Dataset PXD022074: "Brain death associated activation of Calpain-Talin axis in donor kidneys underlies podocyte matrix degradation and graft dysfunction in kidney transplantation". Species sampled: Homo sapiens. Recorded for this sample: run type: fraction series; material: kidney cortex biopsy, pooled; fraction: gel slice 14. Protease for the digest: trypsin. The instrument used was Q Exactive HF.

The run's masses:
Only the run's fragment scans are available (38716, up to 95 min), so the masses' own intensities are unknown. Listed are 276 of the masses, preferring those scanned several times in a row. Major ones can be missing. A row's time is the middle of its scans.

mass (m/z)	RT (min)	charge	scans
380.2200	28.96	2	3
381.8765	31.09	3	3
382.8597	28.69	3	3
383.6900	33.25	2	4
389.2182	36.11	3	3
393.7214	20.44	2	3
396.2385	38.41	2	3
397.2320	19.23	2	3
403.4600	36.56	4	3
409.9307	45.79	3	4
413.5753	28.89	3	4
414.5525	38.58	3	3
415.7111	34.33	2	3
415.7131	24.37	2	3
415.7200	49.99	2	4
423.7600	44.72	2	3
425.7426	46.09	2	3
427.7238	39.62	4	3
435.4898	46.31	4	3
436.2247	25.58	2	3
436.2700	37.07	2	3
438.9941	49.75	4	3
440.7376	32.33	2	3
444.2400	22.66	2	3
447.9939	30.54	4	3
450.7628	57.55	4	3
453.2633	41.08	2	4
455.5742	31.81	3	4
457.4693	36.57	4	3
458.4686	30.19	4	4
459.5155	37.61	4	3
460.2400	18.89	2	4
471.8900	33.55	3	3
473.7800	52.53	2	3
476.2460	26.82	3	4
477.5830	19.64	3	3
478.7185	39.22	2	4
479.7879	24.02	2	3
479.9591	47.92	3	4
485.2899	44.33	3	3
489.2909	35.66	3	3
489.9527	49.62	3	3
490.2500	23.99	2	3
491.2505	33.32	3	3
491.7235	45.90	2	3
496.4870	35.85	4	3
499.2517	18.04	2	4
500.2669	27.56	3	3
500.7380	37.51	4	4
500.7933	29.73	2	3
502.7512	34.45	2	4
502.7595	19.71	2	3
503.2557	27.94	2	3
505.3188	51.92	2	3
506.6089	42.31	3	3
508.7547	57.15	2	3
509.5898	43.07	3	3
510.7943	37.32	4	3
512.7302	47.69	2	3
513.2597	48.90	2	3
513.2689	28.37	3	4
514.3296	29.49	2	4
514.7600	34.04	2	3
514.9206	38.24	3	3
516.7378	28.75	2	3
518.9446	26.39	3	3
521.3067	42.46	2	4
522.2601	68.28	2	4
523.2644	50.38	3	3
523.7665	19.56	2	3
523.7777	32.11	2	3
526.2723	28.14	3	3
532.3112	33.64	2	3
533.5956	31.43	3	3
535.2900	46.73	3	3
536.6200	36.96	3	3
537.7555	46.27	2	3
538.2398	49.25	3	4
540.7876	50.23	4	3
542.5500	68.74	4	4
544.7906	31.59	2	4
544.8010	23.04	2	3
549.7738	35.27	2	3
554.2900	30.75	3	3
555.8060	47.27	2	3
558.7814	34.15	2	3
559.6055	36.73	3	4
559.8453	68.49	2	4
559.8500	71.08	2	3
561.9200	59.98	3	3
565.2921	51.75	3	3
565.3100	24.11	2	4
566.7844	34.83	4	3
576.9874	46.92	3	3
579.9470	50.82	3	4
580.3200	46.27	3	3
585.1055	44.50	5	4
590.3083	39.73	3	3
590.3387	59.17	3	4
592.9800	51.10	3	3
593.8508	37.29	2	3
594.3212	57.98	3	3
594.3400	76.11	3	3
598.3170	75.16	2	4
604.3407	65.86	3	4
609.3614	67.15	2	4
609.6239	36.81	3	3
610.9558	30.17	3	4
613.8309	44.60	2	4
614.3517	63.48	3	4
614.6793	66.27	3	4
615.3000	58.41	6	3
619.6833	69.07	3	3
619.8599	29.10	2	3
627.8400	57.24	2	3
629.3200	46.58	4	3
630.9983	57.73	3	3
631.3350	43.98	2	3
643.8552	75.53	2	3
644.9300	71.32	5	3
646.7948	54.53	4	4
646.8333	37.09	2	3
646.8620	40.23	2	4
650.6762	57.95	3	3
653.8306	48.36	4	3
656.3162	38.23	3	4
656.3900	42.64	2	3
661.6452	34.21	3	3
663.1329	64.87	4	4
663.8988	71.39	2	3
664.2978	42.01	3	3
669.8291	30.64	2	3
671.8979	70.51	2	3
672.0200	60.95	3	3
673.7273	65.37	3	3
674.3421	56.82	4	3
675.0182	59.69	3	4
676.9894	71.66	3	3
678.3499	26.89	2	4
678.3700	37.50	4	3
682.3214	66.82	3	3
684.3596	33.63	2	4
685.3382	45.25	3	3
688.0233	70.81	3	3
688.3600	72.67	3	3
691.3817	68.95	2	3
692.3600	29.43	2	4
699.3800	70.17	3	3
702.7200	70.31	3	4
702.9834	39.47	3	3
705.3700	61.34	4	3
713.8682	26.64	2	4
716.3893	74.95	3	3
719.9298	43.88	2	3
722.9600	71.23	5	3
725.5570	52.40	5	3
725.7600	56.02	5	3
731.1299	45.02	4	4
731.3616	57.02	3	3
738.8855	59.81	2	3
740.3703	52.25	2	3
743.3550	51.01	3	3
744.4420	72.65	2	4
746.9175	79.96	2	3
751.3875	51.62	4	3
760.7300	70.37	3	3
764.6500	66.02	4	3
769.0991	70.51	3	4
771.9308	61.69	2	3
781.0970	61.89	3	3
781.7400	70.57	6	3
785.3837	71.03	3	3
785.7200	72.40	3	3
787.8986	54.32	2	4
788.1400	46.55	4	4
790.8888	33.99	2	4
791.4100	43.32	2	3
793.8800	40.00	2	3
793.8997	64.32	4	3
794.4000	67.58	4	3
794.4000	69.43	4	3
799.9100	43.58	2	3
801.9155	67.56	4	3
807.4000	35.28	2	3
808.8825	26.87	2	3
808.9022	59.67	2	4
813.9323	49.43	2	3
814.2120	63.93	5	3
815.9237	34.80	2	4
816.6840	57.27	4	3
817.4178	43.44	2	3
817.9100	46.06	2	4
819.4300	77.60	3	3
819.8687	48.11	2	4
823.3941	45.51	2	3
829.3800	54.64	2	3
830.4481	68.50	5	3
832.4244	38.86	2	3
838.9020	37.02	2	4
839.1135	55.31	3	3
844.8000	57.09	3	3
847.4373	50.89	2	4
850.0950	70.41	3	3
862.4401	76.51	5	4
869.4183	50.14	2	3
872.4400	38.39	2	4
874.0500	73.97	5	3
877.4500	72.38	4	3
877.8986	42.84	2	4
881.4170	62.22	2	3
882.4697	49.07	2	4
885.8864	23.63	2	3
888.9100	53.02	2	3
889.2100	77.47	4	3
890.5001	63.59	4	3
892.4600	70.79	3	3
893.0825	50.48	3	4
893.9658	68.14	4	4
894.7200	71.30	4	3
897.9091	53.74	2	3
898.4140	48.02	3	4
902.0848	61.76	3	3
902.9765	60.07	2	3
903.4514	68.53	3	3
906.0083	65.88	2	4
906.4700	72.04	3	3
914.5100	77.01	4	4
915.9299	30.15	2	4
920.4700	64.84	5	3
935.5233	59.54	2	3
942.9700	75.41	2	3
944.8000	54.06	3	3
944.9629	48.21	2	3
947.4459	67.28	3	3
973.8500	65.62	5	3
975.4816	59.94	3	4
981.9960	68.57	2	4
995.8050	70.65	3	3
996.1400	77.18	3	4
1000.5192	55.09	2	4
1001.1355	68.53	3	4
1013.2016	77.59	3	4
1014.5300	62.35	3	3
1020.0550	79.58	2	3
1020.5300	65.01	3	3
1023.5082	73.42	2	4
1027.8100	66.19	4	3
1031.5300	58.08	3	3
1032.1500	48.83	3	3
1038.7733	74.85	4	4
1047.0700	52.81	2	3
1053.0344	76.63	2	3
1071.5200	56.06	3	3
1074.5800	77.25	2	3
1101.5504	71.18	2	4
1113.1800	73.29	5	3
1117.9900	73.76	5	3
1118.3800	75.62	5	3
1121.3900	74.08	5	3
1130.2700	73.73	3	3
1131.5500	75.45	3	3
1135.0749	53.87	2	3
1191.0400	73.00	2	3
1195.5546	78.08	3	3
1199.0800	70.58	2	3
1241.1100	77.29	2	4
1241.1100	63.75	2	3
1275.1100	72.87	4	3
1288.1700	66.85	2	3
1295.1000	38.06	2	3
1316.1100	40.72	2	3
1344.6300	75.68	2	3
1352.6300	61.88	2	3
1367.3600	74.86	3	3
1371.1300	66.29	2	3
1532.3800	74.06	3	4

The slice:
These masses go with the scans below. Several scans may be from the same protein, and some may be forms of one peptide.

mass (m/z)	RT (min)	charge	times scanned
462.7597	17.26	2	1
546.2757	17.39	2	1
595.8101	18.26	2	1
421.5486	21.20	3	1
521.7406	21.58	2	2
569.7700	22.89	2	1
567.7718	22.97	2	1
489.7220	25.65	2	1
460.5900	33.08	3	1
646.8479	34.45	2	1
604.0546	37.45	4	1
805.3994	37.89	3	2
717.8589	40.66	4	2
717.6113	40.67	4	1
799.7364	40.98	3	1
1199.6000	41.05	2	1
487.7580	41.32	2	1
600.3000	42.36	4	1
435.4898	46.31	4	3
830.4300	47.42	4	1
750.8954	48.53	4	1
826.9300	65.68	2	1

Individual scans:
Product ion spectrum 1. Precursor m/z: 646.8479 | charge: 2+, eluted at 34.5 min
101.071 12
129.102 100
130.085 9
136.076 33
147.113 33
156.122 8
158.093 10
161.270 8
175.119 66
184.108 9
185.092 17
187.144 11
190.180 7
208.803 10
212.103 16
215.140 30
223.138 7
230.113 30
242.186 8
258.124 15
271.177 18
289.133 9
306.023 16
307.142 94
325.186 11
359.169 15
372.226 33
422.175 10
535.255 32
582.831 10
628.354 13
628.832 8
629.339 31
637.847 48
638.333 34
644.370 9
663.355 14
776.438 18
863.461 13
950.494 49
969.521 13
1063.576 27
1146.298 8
Top hit: QTLSSLKLDC[Carbamidomethyl]K, 0.99
Protein: N-acylneuraminate cytidylyltransferase (CMAS, Q8NFW8)
What each peak is: 129.102 y1-H2O; 307.142 y2; 950.494 y8; 637.847 precursor-H2O^2; 638.333 precursor-NH3^2; 147.113 y1; 535.255 y4; 215.140 int TL; 230.113 b2; 1063.576 y9; 776.438 y6; 212.103 b2-H2O; 663.355 y5; 863.461 y7; 969.521 b9-NH3; 101.071 a1; 325.186 b3-H2O; 187.144 int TL-CO; 422.175 y3; 130.085 y1-NH3; 289.133 y2-H2O; 242.186 int LK

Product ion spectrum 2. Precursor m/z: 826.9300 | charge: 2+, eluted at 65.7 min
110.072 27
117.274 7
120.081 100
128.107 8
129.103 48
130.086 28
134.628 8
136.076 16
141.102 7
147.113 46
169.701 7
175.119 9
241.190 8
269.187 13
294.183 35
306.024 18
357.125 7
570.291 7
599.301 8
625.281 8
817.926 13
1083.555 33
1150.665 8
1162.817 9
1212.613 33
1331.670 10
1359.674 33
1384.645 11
Top hit: [Acetyl]-LLVVDRETDEFFK, 0.35
Protein: Na(+)/H(+) exchange regulatory cofactor NHE-RF1 (NHERF1, O14745), if the peptide is right
What each peak is: 120.081 immonium F; 129.103 y1-H2O; 147.113 y1; 294.183 y2; 1212.613 b10; 1359.674 b11; 1083.555 b9; 130.086 y1-NH3; 269.187 b2; 817.926 precursor-H2O^2; 128.107 a1; 241.190 a2; 570.291 y4

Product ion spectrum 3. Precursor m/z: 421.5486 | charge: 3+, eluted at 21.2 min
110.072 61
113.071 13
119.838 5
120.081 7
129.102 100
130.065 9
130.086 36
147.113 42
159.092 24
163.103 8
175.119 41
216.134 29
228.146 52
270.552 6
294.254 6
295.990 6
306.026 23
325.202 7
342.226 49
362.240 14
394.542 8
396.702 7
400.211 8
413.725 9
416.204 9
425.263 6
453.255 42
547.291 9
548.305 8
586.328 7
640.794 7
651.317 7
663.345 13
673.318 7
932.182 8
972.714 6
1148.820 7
Top hit: RAPQM[Oxidation]DWSKK, 0.99
Protein: Na(+)/H(+) exchange regulatory cofactor NHE-RF1 (NHERF1, O14745)
What each peak is: 129.102 y1-H2O; 228.146 b2; 147.113 y1; 453.255 b4; 130.086 y1-NH3; 159.092 immonium W; 362.240 y3; 663.345 y5; 163.103 b3^2; 325.202 b3; 651.317 b6-CH4SO; 425.263 a4

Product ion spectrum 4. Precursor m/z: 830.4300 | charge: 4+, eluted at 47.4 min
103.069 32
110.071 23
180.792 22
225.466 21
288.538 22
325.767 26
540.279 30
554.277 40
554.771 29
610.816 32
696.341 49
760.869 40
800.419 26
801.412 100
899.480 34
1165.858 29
Top hit: C[Carbamidomethyl]RVIPSQEHLNGPLPVPFTN[Deamidated]GEIQKENSR as its M+1 isotope, 0.45; C[Carbamidomethyl]RVIPSQEHLNGPLPVPFTNGEIQKEN[Deamidated]SR as its M+1 isotope, 0.05; C[Carbamidomethyl]RVIPSQEHLNGPLPVPFTNGEIQKENSR as its M+2 isotope, 0.05
Either deamidation, or the instrument picked a heavier isotope.
Protein: Na(+)/H(+) exchange regulatory cofactor NHE-RF1 (NHERF1, O14745), if the peptide is right
What each peak is, assuming the first: 801.412 b14^2; 696.341 b12^2; 760.869 y13^2; 554.277 b9^2; 899.480 b16^2; 610.816 b10^2; 110.071 immonium H

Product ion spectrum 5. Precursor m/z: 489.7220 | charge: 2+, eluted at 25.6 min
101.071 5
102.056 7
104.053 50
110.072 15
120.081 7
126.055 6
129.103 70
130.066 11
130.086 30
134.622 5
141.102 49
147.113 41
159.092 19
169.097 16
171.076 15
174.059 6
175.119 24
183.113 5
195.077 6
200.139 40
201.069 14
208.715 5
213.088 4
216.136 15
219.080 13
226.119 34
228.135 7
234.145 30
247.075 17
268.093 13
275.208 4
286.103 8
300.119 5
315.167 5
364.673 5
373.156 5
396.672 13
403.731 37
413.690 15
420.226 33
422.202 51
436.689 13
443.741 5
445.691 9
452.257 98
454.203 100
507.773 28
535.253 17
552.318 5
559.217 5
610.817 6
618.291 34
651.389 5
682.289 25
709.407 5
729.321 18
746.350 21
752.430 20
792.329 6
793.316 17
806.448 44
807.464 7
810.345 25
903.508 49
Top hit: APQM[Oxidation]DWSK, 0.99
Protein: Na(+)/H(+) exchange regulatory cofactor NHE-RF1 (NHERF1, O14745)
What each peak is: 454.203 y7^2; 129.103 y1-H2O; 422.202 y7-CH4SO^2; 104.053 immonium M; 141.102 a2; 147.113 y1; 618.291 y5-CH4SO; 420.226 y3; 130.086 y1-NH3; 234.145 y2; 810.345 y6; 682.289 y5; 746.350 y6-CH4SO; 159.092 immonium W; 535.253 y4; 793.316 y6-NH3; 169.097 b2; 216.136 y2-H2O; 396.672 y6-H2O^2; 445.691 y7-NH3^2; 792.329 y6-H2O; 559.217 b5; 101.071 immonium Q; 373.156 int PQM[Oxidation]

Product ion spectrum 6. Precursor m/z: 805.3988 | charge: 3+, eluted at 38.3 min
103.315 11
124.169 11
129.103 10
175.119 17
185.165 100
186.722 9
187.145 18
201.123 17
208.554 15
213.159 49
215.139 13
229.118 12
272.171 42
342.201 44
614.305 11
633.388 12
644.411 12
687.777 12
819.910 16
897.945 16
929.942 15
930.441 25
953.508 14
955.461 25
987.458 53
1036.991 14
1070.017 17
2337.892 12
Top hit: IVEVN[Deamidated]GVC[Carbamidomethyl]M[Oxidation]EGKQHGDVVSAIR, 0.85
Protein: Na(+)/H(+) exchange regulatory cofactor NHE-RF1 (NHERF1, O14745)
What each peak is: 185.165 a2; 987.458 y18^2; 213.159 b2; 342.201 b3; 930.441 y17^2 13C; 955.461 y18-CH4SO^2; 201.123 int VE-CO; 175.119 y1; 897.945 y17-CH4SO^2; 929.942 y17^2; 1036.991 y19^2; 953.508 y9; 644.411 y6; 229.118 int VE

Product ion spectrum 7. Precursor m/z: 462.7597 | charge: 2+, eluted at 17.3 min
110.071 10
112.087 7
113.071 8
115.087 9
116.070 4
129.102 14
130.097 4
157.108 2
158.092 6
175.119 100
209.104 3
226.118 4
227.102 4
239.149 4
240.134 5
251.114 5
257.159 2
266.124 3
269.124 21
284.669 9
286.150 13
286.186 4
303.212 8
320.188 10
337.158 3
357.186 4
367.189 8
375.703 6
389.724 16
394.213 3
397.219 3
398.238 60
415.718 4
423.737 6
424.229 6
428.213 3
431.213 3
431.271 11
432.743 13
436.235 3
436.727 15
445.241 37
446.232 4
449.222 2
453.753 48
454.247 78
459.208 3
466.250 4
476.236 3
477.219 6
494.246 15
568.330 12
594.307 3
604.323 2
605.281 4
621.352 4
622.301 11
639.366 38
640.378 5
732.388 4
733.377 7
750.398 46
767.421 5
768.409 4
Top hit: ERAHQKR, 0.99
Protein: Na(+)/H(+) exchange regulatory cofactor NHE-RF1 (NHERF1, O14745)
What each peak is: 175.119 y1; 454.247 precursor-NH3^2; 398.238 y6^2; 453.753 precursor-H2O^2; 750.398 b6; 639.366 y5; 269.124 b2-NH3; 389.724 y6-NH3^2; 494.246 b4; 286.150 b2; 568.330 y4; 622.301 b5; 431.271 y3; 320.188 y5^2; 110.071 immonium H; 284.669 y4^2; 367.189 b6-NH3^2; 303.212 y2; 112.087 immonium R-NH3; 733.377 b6-NH3; 375.703 b6^2; 158.092 y1-NH3; 477.219 b4-NH3; 732.388 b6-H2O; 466.250 a4; 286.186 y2-NH3; 605.281 b5-NH3; 357.186 b3; 594.307 a5; 266.124 int HQ; 476.236 b4-H2O; 209.104 int AH; 337.158 int AHQ; 157.108 y1-H2O; 257.159 int QK

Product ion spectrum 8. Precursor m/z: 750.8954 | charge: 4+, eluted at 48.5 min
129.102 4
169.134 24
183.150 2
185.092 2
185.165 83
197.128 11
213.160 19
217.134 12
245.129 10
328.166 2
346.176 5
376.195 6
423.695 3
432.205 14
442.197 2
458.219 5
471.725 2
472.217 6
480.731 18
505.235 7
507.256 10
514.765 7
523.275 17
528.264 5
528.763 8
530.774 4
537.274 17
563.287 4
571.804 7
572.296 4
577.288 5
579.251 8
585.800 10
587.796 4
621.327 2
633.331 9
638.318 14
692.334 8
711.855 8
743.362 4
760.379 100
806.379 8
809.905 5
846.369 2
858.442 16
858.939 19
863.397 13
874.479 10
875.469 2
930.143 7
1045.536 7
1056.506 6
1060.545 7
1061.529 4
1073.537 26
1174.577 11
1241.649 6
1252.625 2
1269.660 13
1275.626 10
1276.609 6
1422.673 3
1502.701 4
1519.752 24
Top hit: VIPSQEHLNGPLPVPFTNGEIQKENSR, 0.90
Protein: Na(+)/H(+) exchange regulatory cofactor NHE-RF1 (NHERF1, O14745)
What each peak is: 760.379 y13^2; 185.165 a2; 1519.752 y13; 169.134 int PV-CO; 858.939 y15^2 13C; 213.160 b2; 858.442 y15^2; 638.318 y11^2; 197.128 int PV; 1174.577 y10; 245.129 y2-NH3; 507.256 y13^3; 1275.626 y11; 874.479 y7; 633.331 y5; 711.855 y12^2; 579.251 int PSQEH; 692.334 int PSQEHL; 1060.545 y9; 505.235 y4; 930.143 y25^3; 376.195 y3; 346.176 int PFT; 809.905 y14^2; 530.774 y9^2; 587.796 y10^2; 442.197 int PSQE; 328.166 int PFT-H2O; 185.092 int PS

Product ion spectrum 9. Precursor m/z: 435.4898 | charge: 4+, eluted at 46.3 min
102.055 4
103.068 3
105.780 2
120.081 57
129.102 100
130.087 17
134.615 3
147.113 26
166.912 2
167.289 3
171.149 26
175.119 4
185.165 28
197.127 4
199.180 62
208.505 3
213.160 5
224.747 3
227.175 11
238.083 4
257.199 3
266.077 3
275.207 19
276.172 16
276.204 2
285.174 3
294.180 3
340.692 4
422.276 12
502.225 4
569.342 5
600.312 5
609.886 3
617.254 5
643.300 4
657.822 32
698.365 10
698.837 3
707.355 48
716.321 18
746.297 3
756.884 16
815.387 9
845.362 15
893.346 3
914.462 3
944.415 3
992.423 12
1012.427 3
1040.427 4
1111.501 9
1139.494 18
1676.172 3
Top hit: LLVVDRETDEFFKK, 0.99
Protein: Na(+)/H(+) exchange regulatory cofactor NHE-RF1 (NHERF1, O14745)
What each peak is: 129.102 y1-H2O; 199.180 a2; 120.081 immonium F; 707.355 y11^2; 657.822 y10^2; 185.165 int LV-CO; 147.113 y1; 275.207 y2; 130.087 y1-NH3; 276.172 int FK; 756.884 y12^2; 422.276 y3; 227.175 b2; 600.312 y9^2; 569.342 y4; 213.160 int LV; 102.055 immonium E; 340.692 y5-H2O^2; 502.225 int DRET; 914.462 y7; 698.837 y11-NH3^2; 257.199 y2-H2O; 285.174 y4^2

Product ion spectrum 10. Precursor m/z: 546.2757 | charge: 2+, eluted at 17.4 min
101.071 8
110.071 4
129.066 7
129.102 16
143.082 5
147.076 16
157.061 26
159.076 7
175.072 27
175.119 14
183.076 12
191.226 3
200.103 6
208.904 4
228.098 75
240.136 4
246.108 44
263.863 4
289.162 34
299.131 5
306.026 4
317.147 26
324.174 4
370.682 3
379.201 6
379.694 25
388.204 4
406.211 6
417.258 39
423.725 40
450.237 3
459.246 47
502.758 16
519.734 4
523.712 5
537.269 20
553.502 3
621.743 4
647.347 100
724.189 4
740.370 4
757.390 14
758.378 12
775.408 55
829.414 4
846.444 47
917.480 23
Top hit: SSAAQTEKGGR, 0.99
Protein: Glutaryl-CoA dehydrogenase, mitochondrial (GCDH, Q92947)
What each peak is: 647.347 y6; 228.098 b3-H2O; 775.408 y7; 459.246 y9^2; 846.444 y8; 246.108 b3; 423.725 y8^2; 417.258 y4; 289.162 y3; 175.072 b2; 317.147 b4; 157.061 b2-H2O; 379.694 y7-NH3^2; 917.480 y9; 537.269 precursor-H2O^2; 502.758 y10^2; 147.076 a2; 757.390 y7-H2O; 175.119 y1; 758.378 y7-NH3; 101.071 immonium Q; 159.076 int SA; 200.103 int AQ; 379.201 y7-H2O^2; 143.082 int AA; 299.131 b4-H2O; 388.204 y7^2; 324.174 y6^2; 829.414 y8-NH3; 450.237 y9-H2O^2

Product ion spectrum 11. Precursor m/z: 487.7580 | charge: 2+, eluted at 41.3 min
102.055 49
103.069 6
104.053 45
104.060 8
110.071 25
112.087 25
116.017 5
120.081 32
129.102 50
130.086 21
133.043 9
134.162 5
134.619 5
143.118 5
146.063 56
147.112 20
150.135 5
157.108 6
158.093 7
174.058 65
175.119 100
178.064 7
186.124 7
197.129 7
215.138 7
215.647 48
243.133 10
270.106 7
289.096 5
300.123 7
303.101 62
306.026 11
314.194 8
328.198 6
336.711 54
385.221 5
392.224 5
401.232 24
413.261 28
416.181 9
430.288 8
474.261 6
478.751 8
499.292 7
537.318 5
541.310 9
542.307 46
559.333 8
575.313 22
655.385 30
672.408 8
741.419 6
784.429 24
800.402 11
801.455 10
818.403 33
Top hit: [Acetyl]-MELEVRR, 0.99
Protein: Aldehyde dehydrogenase family 3 member A2 (ALDH3A2, P51648)
What each peak is: 175.119 y1; 174.058 b1; 303.101 b2; 146.063 a1; 336.711 y5^2; 102.055 immonium E; 542.307 y4-NH3; 104.053 immonium M; 655.385 y5-NH3; 413.261 y3-NH3; 112.087 immonium R-NH3; 401.232 y6^2; 784.429 y6-NH3; 800.402 b6; 243.133 int EL; 801.455 y6; 416.181 b3; 559.333 y4; 314.194 y2-NH3; 478.751 precursor-H2O^2; 430.288 y3; 672.408 y5; 215.138 int EL-CO; 158.093 y1-NH3; 157.108 y1-H2O; 328.198 y5-NH3^2; 385.221 int EVR; 392.224 y6-H2O^2

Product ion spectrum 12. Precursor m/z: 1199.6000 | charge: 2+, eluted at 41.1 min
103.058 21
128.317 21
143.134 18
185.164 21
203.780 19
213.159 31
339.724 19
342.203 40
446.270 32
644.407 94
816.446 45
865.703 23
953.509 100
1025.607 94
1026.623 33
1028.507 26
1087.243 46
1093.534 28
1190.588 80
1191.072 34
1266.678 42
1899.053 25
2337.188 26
Top hit: IVEVNGVC[Carbamidomethyl]MEGKQHGDVVSAIR as its M+1 isotope, 0.70; IVEVN[Deamidated]GVC[Carbamidomethyl]MEGKQHGDVVSAIR, 0.20
Either deamidation, or the instrument picked a heavier isotope.
Protein: Na(+)/H(+) exchange regulatory cofactor NHE-RF1 (NHERF1, O14745)
What each peak is, assuming the first: 953.509 y9; 644.407 y6; 1190.588 precursor-NH3^2; 816.446 y8; 1266.678 y12; 342.203 b3; 446.270 y4; 213.159 b2; 1028.507 y19^2; 185.164 a2

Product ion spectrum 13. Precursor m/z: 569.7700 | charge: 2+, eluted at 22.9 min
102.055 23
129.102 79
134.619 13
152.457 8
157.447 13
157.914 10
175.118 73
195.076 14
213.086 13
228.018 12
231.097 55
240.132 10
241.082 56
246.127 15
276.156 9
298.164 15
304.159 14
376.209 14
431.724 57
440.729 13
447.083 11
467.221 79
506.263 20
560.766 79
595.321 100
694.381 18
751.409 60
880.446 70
Top hit: EEEGVKYER, 0.99
Protein: DEP domain-containing mTOR-interacting protein (DEPTOR, Q8TB45)
What each peak is: 595.321 y4; 560.766 precursor-H2O^2; 467.221 y3; 175.118 y1; 880.446 y7; 751.409 y6; 431.724 y7-H2O^2; 241.082 b2-H2O; 231.097 a2; 102.055 a1; 694.381 y5; 298.164 y4^2; 304.159 y2; 376.209 y6^2; 440.729 y7^2

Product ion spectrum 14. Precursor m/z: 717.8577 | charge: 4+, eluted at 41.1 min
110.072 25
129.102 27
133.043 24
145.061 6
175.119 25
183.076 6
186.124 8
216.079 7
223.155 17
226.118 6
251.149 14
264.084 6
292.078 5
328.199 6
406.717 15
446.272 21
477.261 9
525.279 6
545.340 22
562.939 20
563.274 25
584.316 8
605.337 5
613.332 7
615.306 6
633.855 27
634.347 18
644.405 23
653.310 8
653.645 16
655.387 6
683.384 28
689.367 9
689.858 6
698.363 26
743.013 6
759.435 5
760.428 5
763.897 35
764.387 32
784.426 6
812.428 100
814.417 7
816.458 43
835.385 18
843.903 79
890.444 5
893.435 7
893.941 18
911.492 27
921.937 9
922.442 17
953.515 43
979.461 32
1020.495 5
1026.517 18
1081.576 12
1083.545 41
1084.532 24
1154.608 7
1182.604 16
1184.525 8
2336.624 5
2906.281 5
Relative to scan 6, this peptide measures about 454.23 Da heavier. Recurring here: scan 6's y1, y6 and y9.
Top hit: AQDRIVEVN[Deamidated]GVC[Carbamidomethyl]MEGKQHGDVVSAIR, 0.98
Protein: Na(+)/H(+) exchange regulatory cofactor NHE-RF1 (NHERF1, O14745)
What each peak is: 812.428 b7; 843.903 y15^2; 953.515 y9; 816.458 y8; 1083.545 b10; 763.897 y14^2; 979.461 y18^2; 683.384 b6; 633.855 y12^2; 911.492 b8; 698.363 y13^2; 110.072 immonium H; 563.274 y15^3 13C; 175.119 y1; 133.043 immonium C(cam); 644.405 y6; 545.340 y5; 446.272 y4; 562.939 y15^3; 835.385 y15-NH3^2; 1026.517 b9; 922.442 y17^2 13C; 1182.604 b11; 653.645 y18^3 13C; 406.717 b7^2; 1081.576 y10; 689.367 y13-H2O^2; 921.937 y17^2; 477.261 y9^2; 186.124 int GK; 653.310 y18^3; 584.316 b5; 893.435 y16^2; 1154.608 a11; 264.084 int C[Carbamidomethyl]M-CO; 183.076 b2-NH3; 784.426 a7; 689.858 y13-NH3^2; 655.387 a6; 292.078 int C[Carbamidomethyl]M; 759.435 y7; 890.444 y24^3; 605.337 y11^2; 1020.495 y19-NH3^2

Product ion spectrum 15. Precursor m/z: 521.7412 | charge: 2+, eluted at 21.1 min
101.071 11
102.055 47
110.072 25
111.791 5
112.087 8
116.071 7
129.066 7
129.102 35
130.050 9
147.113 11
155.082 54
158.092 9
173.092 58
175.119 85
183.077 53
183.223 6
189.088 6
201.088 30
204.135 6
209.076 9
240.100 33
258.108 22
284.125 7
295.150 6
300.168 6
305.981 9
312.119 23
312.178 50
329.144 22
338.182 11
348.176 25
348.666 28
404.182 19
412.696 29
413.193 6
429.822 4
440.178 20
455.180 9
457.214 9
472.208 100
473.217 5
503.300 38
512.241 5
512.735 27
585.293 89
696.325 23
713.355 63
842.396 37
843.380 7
Top hit: EAEQLC[Carbamidomethyl]HR, 0.99
Protein: DEP domain-containing mTOR-interacting protein (DEPTOR, Q8TB45)
What each peak is: 472.208 y3; 585.293 y4; 175.119 y1; 713.355 y5; 173.092 a2; 183.077 b2-H2O; 312.178 y2; 102.055 a1; 842.396 y6; 240.100 int EQ-H2O; 201.088 b2; 412.696 y6-H2O^2; 348.666 y5-NH3^2; 512.735 precursor-H2O^2; 110.072 immonium H; 696.325 y5-NH3; 312.119 b3-H2O; 329.144 int AEQ; 258.108 int EQ; 440.178 b4-H2O; 101.071 immonium Q; 455.180 y3-NH3; 158.092 y1-NH3; 457.214 y7^2; 112.087 immonium R-NH3; 413.193 y6-NH3^2; 295.150 y2-NH3

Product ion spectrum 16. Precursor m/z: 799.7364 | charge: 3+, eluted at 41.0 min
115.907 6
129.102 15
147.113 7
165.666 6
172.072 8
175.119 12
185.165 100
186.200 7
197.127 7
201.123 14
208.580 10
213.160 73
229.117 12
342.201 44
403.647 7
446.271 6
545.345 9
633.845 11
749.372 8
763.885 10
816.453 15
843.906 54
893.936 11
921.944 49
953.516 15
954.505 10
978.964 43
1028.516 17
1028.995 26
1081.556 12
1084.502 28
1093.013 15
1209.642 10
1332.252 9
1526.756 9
Compared with scan 6, the neutral mass is about 16.99 Da lighter. Shared peaks include that scan's b2, b3, y1 and y9. Moved by the same mass, divided by the ion's charge: scan 6's y18^2 to 978.964, y19^2 to 1028.516.
Top hit: IVEVNGVC[Carbamidomethyl]MEGKQHGDVVSAIR, 0.99
Protein: Na(+)/H(+) exchange regulatory cofactor NHE-RF1 (NHERF1, O14745)
What each peak is: 185.165 a2; 213.160 b2; 843.906 y15^2; 921.944 y17^2; 342.201 b3; 978.964 y18^2; 1084.502 y20-NH3^2; 1028.516 y19^2; 816.453 y8; 1093.013 y20^2; 953.516 y9; 201.123 int VE-CO; 175.119 y1; 229.117 int VE; 1081.556 y10; 633.845 y12^2; 763.885 y14^2; 545.345 y5; 1526.756 y14; 172.072 int NG; 446.271 y4

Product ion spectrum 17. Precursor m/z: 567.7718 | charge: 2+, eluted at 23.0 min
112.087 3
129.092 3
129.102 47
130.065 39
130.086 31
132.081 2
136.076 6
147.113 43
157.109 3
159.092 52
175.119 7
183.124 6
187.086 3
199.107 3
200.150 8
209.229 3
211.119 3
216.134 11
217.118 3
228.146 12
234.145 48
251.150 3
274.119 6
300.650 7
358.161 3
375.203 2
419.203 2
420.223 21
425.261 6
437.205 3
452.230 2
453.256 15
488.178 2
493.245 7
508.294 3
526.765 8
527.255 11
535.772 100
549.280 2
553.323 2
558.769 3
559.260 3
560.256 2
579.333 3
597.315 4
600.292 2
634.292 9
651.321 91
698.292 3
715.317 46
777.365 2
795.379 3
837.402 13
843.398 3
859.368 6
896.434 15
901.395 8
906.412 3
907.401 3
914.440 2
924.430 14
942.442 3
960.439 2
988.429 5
Relative to scan 3, this peptide measures about 128.09 Da lighter. Shared peaks include scan 3's b2, b4 and y1. Moved by the same mass: that scan's y3 to 234.145 (y2 here).
Top hit: RAPQM[Oxidation]DWSK, 0.99
Protein: Na(+)/H(+) exchange regulatory cofactor NHE-RF1 (NHERF1, O14745)
What each peak is: 535.772 precursor-CH4SO^2; 651.321 b6-CH4SO; 159.092 immonium W; 234.145 y2; 129.102 y1-H2O; 715.317 b6; 147.113 y1; 130.086 y1-NH3; 420.223 y3; 453.256 b4; 924.430 b8-CH4SO; 837.402 b7-CH4SO; 228.146 b2; 216.134 y2-H2O; 901.395 b7; 200.150 a2; 300.650 b5^2; 274.119 int WS; 425.261 a4; 988.429 b8; 843.398 y7-CH4SO; 907.401 y7; 558.769 precursor-H2O^2; 112.087 immonium R-NH3; 559.260 precursor-NH3^2; 211.119 b2-NH3; 217.118 y2-NH3; 358.161 b6^2; 698.292 b6-NH3; 600.292 b5; 960.439 a8; 488.178 int PQM[Oxidation]D; 914.440 y8-CH4SO

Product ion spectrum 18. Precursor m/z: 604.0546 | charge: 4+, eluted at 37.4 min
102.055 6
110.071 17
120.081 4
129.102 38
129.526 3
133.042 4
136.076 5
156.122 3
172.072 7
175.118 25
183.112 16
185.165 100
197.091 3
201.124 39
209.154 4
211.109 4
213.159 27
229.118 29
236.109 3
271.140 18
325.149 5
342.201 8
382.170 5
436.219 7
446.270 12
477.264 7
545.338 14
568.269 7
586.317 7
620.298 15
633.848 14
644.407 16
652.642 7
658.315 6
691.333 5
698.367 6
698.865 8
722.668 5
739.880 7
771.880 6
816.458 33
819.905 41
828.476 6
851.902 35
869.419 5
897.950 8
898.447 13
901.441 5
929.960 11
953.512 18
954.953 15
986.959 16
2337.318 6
Relative to scan 6, this peptide measures about 0.99 Da lighter. Shared peaks include that scan's b2, b3, y1, y6 and y9. Moved by the same mass, divided by the ion's charge: that scan's y18^2 to 986.959.
Top hit: IVEVNGVC[Carbamidomethyl]M[Oxidation]EGKQHGDVVSAIR, 0.99
Protein: Na(+)/H(+) exchange regulatory cofactor NHE-RF1 (NHERF1, O14745)
What each peak is: 185.165 a2; 819.905 y15-CH4SO^2; 201.124 int VE-CO; 851.902 y15^2; 816.458 y8; 229.118 int VE; 213.159 b2; 175.118 y1; 953.512 y9; 271.140 int VNG; 110.071 immonium H; 986.959 y18^2; 644.407 y6; 620.298 y17^3; 633.848 y12^2; 545.338 y5; 446.270 y4; 698.865 y13^2 13C; 342.201 b3; 172.072 int NG; 477.264 y9^2; 568.269 y15^3; 698.367 y13^2; 658.315 y18^3; 771.880 y14^2; 102.055 immonium E; 691.333 y19^3; 901.441 y16^2; 133.042 immonium C(cam); 211.109 int VE-H2O

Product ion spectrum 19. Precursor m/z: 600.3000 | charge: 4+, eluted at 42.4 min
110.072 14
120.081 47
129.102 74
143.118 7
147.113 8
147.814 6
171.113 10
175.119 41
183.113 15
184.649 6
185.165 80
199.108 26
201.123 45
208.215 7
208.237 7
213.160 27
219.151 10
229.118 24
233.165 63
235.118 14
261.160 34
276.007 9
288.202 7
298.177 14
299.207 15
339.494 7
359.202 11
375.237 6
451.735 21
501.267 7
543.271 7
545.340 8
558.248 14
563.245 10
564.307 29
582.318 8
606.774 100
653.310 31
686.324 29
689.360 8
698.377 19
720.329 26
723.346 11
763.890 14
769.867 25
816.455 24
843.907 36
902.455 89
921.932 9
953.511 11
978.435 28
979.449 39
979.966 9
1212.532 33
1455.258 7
Against scan 16, the neutral mass is about 0.98 Da heavier. Recurring here: that scan's b2, y1, y5, y8, y9, y14^2 and y15^2. Moved by the same mass, divided by the ion's charge: scan 16's y18^2 to 979.449.
Top hit: IVEVN[Deamidated]GVC[Carbamidomethyl]MEGKQHGDVVSAIR, 0.90
Protein: Na(+)/H(+) exchange regulatory cofactor NHE-RF1 (NHERF1, O14745)
What each peak is: 185.165 a2; 175.119 y1; 979.449 y18^2; 843.907 y15^2; 653.310 y18^3; 686.324 y19^3; 213.160 b2; 816.455 y8; 698.377 y13^2; 763.890 y14^2; 110.072 immonium H; 953.511 y9; 723.346 b13^2; 545.340 y5; 689.360 y13-H2O^2; 288.202 y2

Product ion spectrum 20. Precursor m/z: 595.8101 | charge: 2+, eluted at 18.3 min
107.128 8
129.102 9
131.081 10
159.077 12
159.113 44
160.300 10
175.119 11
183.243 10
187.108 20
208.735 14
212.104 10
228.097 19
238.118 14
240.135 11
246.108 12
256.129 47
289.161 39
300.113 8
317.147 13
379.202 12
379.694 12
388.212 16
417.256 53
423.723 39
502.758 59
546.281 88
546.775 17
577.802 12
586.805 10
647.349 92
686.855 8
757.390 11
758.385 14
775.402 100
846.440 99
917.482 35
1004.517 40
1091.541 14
Against scan 10, this peptide measures about 99.07 Da heavier. Recurring here: scan 10's y4, y6, y7, y7^2, y8, y8^2, y9 and y10^2.
Top hit: VSSAAQTEKGGR, 0.99
Protein: Glutaryl-CoA dehydrogenase, mitochondrial (GCDH, Q92947)
What each peak is: 775.402 y7; 846.440 y8; 647.349 y6; 546.281 y11^2; 502.758 y10^2; 417.256 y4; 256.129 b3-H2O; 159.113 a2; 1004.517 y10; 289.161 y3; 423.723 y8^2; 917.482 y9; 187.108 b2; 228.097 int SSA-H2O; 388.212 y7^2; 758.385 y7-NH3; 1091.541 y11; 317.147 int SSAA; 246.108 int SSA; 379.694 y7-NH3^2; 159.077 int SA; 379.202 y7-H2O^2; 757.390 y7-H2O; 175.119 y1; 586.805 precursor-H2O^2; 131.081 int SA-CO

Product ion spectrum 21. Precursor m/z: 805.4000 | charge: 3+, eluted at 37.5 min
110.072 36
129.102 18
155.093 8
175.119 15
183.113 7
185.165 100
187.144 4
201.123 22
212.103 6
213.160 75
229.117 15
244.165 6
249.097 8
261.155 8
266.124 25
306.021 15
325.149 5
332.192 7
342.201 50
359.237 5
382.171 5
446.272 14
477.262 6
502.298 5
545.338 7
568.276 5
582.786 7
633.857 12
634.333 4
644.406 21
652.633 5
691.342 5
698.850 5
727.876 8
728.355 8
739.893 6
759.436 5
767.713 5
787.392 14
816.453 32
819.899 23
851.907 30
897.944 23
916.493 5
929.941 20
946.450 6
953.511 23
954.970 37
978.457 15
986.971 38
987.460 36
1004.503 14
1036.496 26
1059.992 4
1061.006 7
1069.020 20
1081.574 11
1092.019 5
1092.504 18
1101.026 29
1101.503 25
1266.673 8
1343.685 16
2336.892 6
Top hit: IVEVNGVC[Carbamidomethyl]M[Oxidation]EGKQHGDVVSAIR as its M+1 isotope, 0.80; IVEVN[Deamidated]GVC[Carbamidomethyl]M[Oxidation]EGKQHGDVVSAIR, 0.20
Either deamidation, or the instrument picked a heavier isotope.
Protein: Na(+)/H(+) exchange regulatory cofactor NHE-RF1 (NHERF1, O14745)
What each peak is, assuming the first: 185.165 a2; 213.160 b2; 342.201 b3; 986.971 y18^2; 954.970 y18-CH4SO^2; 110.072 immonium H; 816.453 y8; 851.907 y15^2; 1101.026 y20^2; 1036.496 y19^2; 266.124 int QH; 819.899 y15-CH4SO^2; 953.511 y9; 897.944 y17-CH4SO^2; 201.123 int VE-CO; 644.406 y6; 929.941 y17^2; 1069.020 y20-CH4SO^2; 1092.504 y20-NH3^2; 978.457 y18-NH3^2; 229.117 int VE; 175.119 y1; 1004.503 y19-CH4SO^2; 446.272 y4; 633.857 y12^2; 1081.574 y10; 1266.673 y12; 545.338 y5; 477.262 y9^2; 359.237 y3; 759.436 y7; 1092.019 y20-H2O^2

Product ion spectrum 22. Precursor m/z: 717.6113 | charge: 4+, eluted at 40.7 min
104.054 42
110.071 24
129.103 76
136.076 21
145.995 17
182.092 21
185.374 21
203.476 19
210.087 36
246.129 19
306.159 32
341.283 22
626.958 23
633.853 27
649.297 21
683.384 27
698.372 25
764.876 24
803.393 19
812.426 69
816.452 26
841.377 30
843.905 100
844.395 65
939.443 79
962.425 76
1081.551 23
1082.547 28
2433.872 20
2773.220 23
Relative to scan 14, the neutral mass is about 0.99 Da lighter. Recurring here: that scan's b6, b7, y8, y12^2, y13^2 and y15^2. Shifted by that mass: that scan's b10 to 1082.547.
Top hit: AQDRIVEVNGVC[Carbamidomethyl]MEGKQHGDVVSAIR, 0.90
Protein: Na(+)/H(+) exchange regulatory cofactor NHE-RF1 (NHERF1, O14745)
What each peak is: 843.905 y15^2; 812.426 b7; 104.054 immonium M; 1082.547 b10; 683.384 b6; 633.853 y12^2; 816.452 y8; 698.372 y13^2; 110.071 immonium H; 182.092 b2-H2O

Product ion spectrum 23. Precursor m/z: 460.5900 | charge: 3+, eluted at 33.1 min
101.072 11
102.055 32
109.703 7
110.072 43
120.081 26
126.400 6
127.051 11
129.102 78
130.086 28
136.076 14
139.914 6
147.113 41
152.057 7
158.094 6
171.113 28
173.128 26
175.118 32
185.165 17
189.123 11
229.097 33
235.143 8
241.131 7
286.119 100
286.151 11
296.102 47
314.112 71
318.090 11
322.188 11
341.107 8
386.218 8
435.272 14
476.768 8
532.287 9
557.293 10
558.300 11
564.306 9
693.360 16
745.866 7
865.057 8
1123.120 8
Top hit: no reliable match

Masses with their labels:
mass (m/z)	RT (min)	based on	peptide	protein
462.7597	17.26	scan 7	ERAHQKR	NHERF1
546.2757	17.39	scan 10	SSAAQTEKGGR	GCDH
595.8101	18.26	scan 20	VSSAAQTEKGGR	GCDH
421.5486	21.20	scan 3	RAPQM[Oxidation]DWSKK	NHERF1
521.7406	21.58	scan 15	EAEQLC[Carbamidomethyl]HR	DEPTOR
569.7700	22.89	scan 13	EEEGVKYER	DEPTOR
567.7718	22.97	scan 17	RAPQM[Oxidation]DWSK	NHERF1
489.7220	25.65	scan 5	APQM[Oxidation]DWSK	NHERF1
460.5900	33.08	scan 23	not assigned	-
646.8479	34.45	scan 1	QTLSSLKLDC[Carbamidomethyl]K	CMAS
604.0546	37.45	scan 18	IVEVNGVC[Carbamidomethyl]M[Oxidation]EGKQHGDVVSAIR	NHERF1
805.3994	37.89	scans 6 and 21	IVEVN[Deamidated]GVC[Carbamidomethyl]M[Oxidation]EGKQHGDVVSAIR	NHERF1
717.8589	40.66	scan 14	AQDRIVEVN[Deamidated]GVC[Carbamidomethyl]MEGKQHGDVVSAIR	NHERF1
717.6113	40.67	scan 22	AQDRIVEVNGVC[Carbamidomethyl]MEGKQHGDVVSAIR	NHERF1
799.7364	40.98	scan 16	IVEVNGVC[Carbamidomethyl]MEGKQHGDVVSAIR	NHERF1
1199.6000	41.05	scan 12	IVEVNGVC[Carbamidomethyl]MEGKQHGDVVSAIR as its M+1 isotope (uncertain)	NHERF1
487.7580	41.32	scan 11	[Acetyl]-MELEVRR	ALDH3A2
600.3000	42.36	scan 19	IVEVN[Deamidated]GVC[Carbamidomethyl]MEGKQHGDVVSAIR	NHERF1
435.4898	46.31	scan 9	LLVVDRETDEFFKK	NHERF1
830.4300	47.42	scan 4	C[Carbamidomethyl]RVIPSQEHLNGPLPVPFTN[Deamidated]GEIQKENSR as its M+1 isotope (only a guess)	NHERF1, if the peptide is right
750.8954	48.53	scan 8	VIPSQEHLNGPLPVPFTNGEIQKENSR	NHERF1
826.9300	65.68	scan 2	[Acetyl]-LLVVDRETDEFFK (only a guess)	NHERF1, if the peptide is right

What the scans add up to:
- Scans 3, 5, 6, 7, 8, 9, 12, 14, 16, 17, 18, 19, 21 and 22: 8 peptides of Na(+)/H(+) exchange regulatory cofactor NHE-RF1 (NHERF1, O14745). These scans cover residues 195-220, 228-241, 244-270, 332-338 and 342-351 of its 358 residues. Scans 2 and 4 may belong here too.
- Scans 10 and 20: 2 peptides of Glutaryl-CoA dehydrogenase, mitochondrial (GCDH, Q92947). These scans cover residues 24-35 of its 438 residues.
- Scans 13 and 15: 2 peptides of DEP domain-containing mTOR-interacting protein (DEPTOR, Q8TB45). These scans cover residues 155-163 and 185-192 of its 409 residues.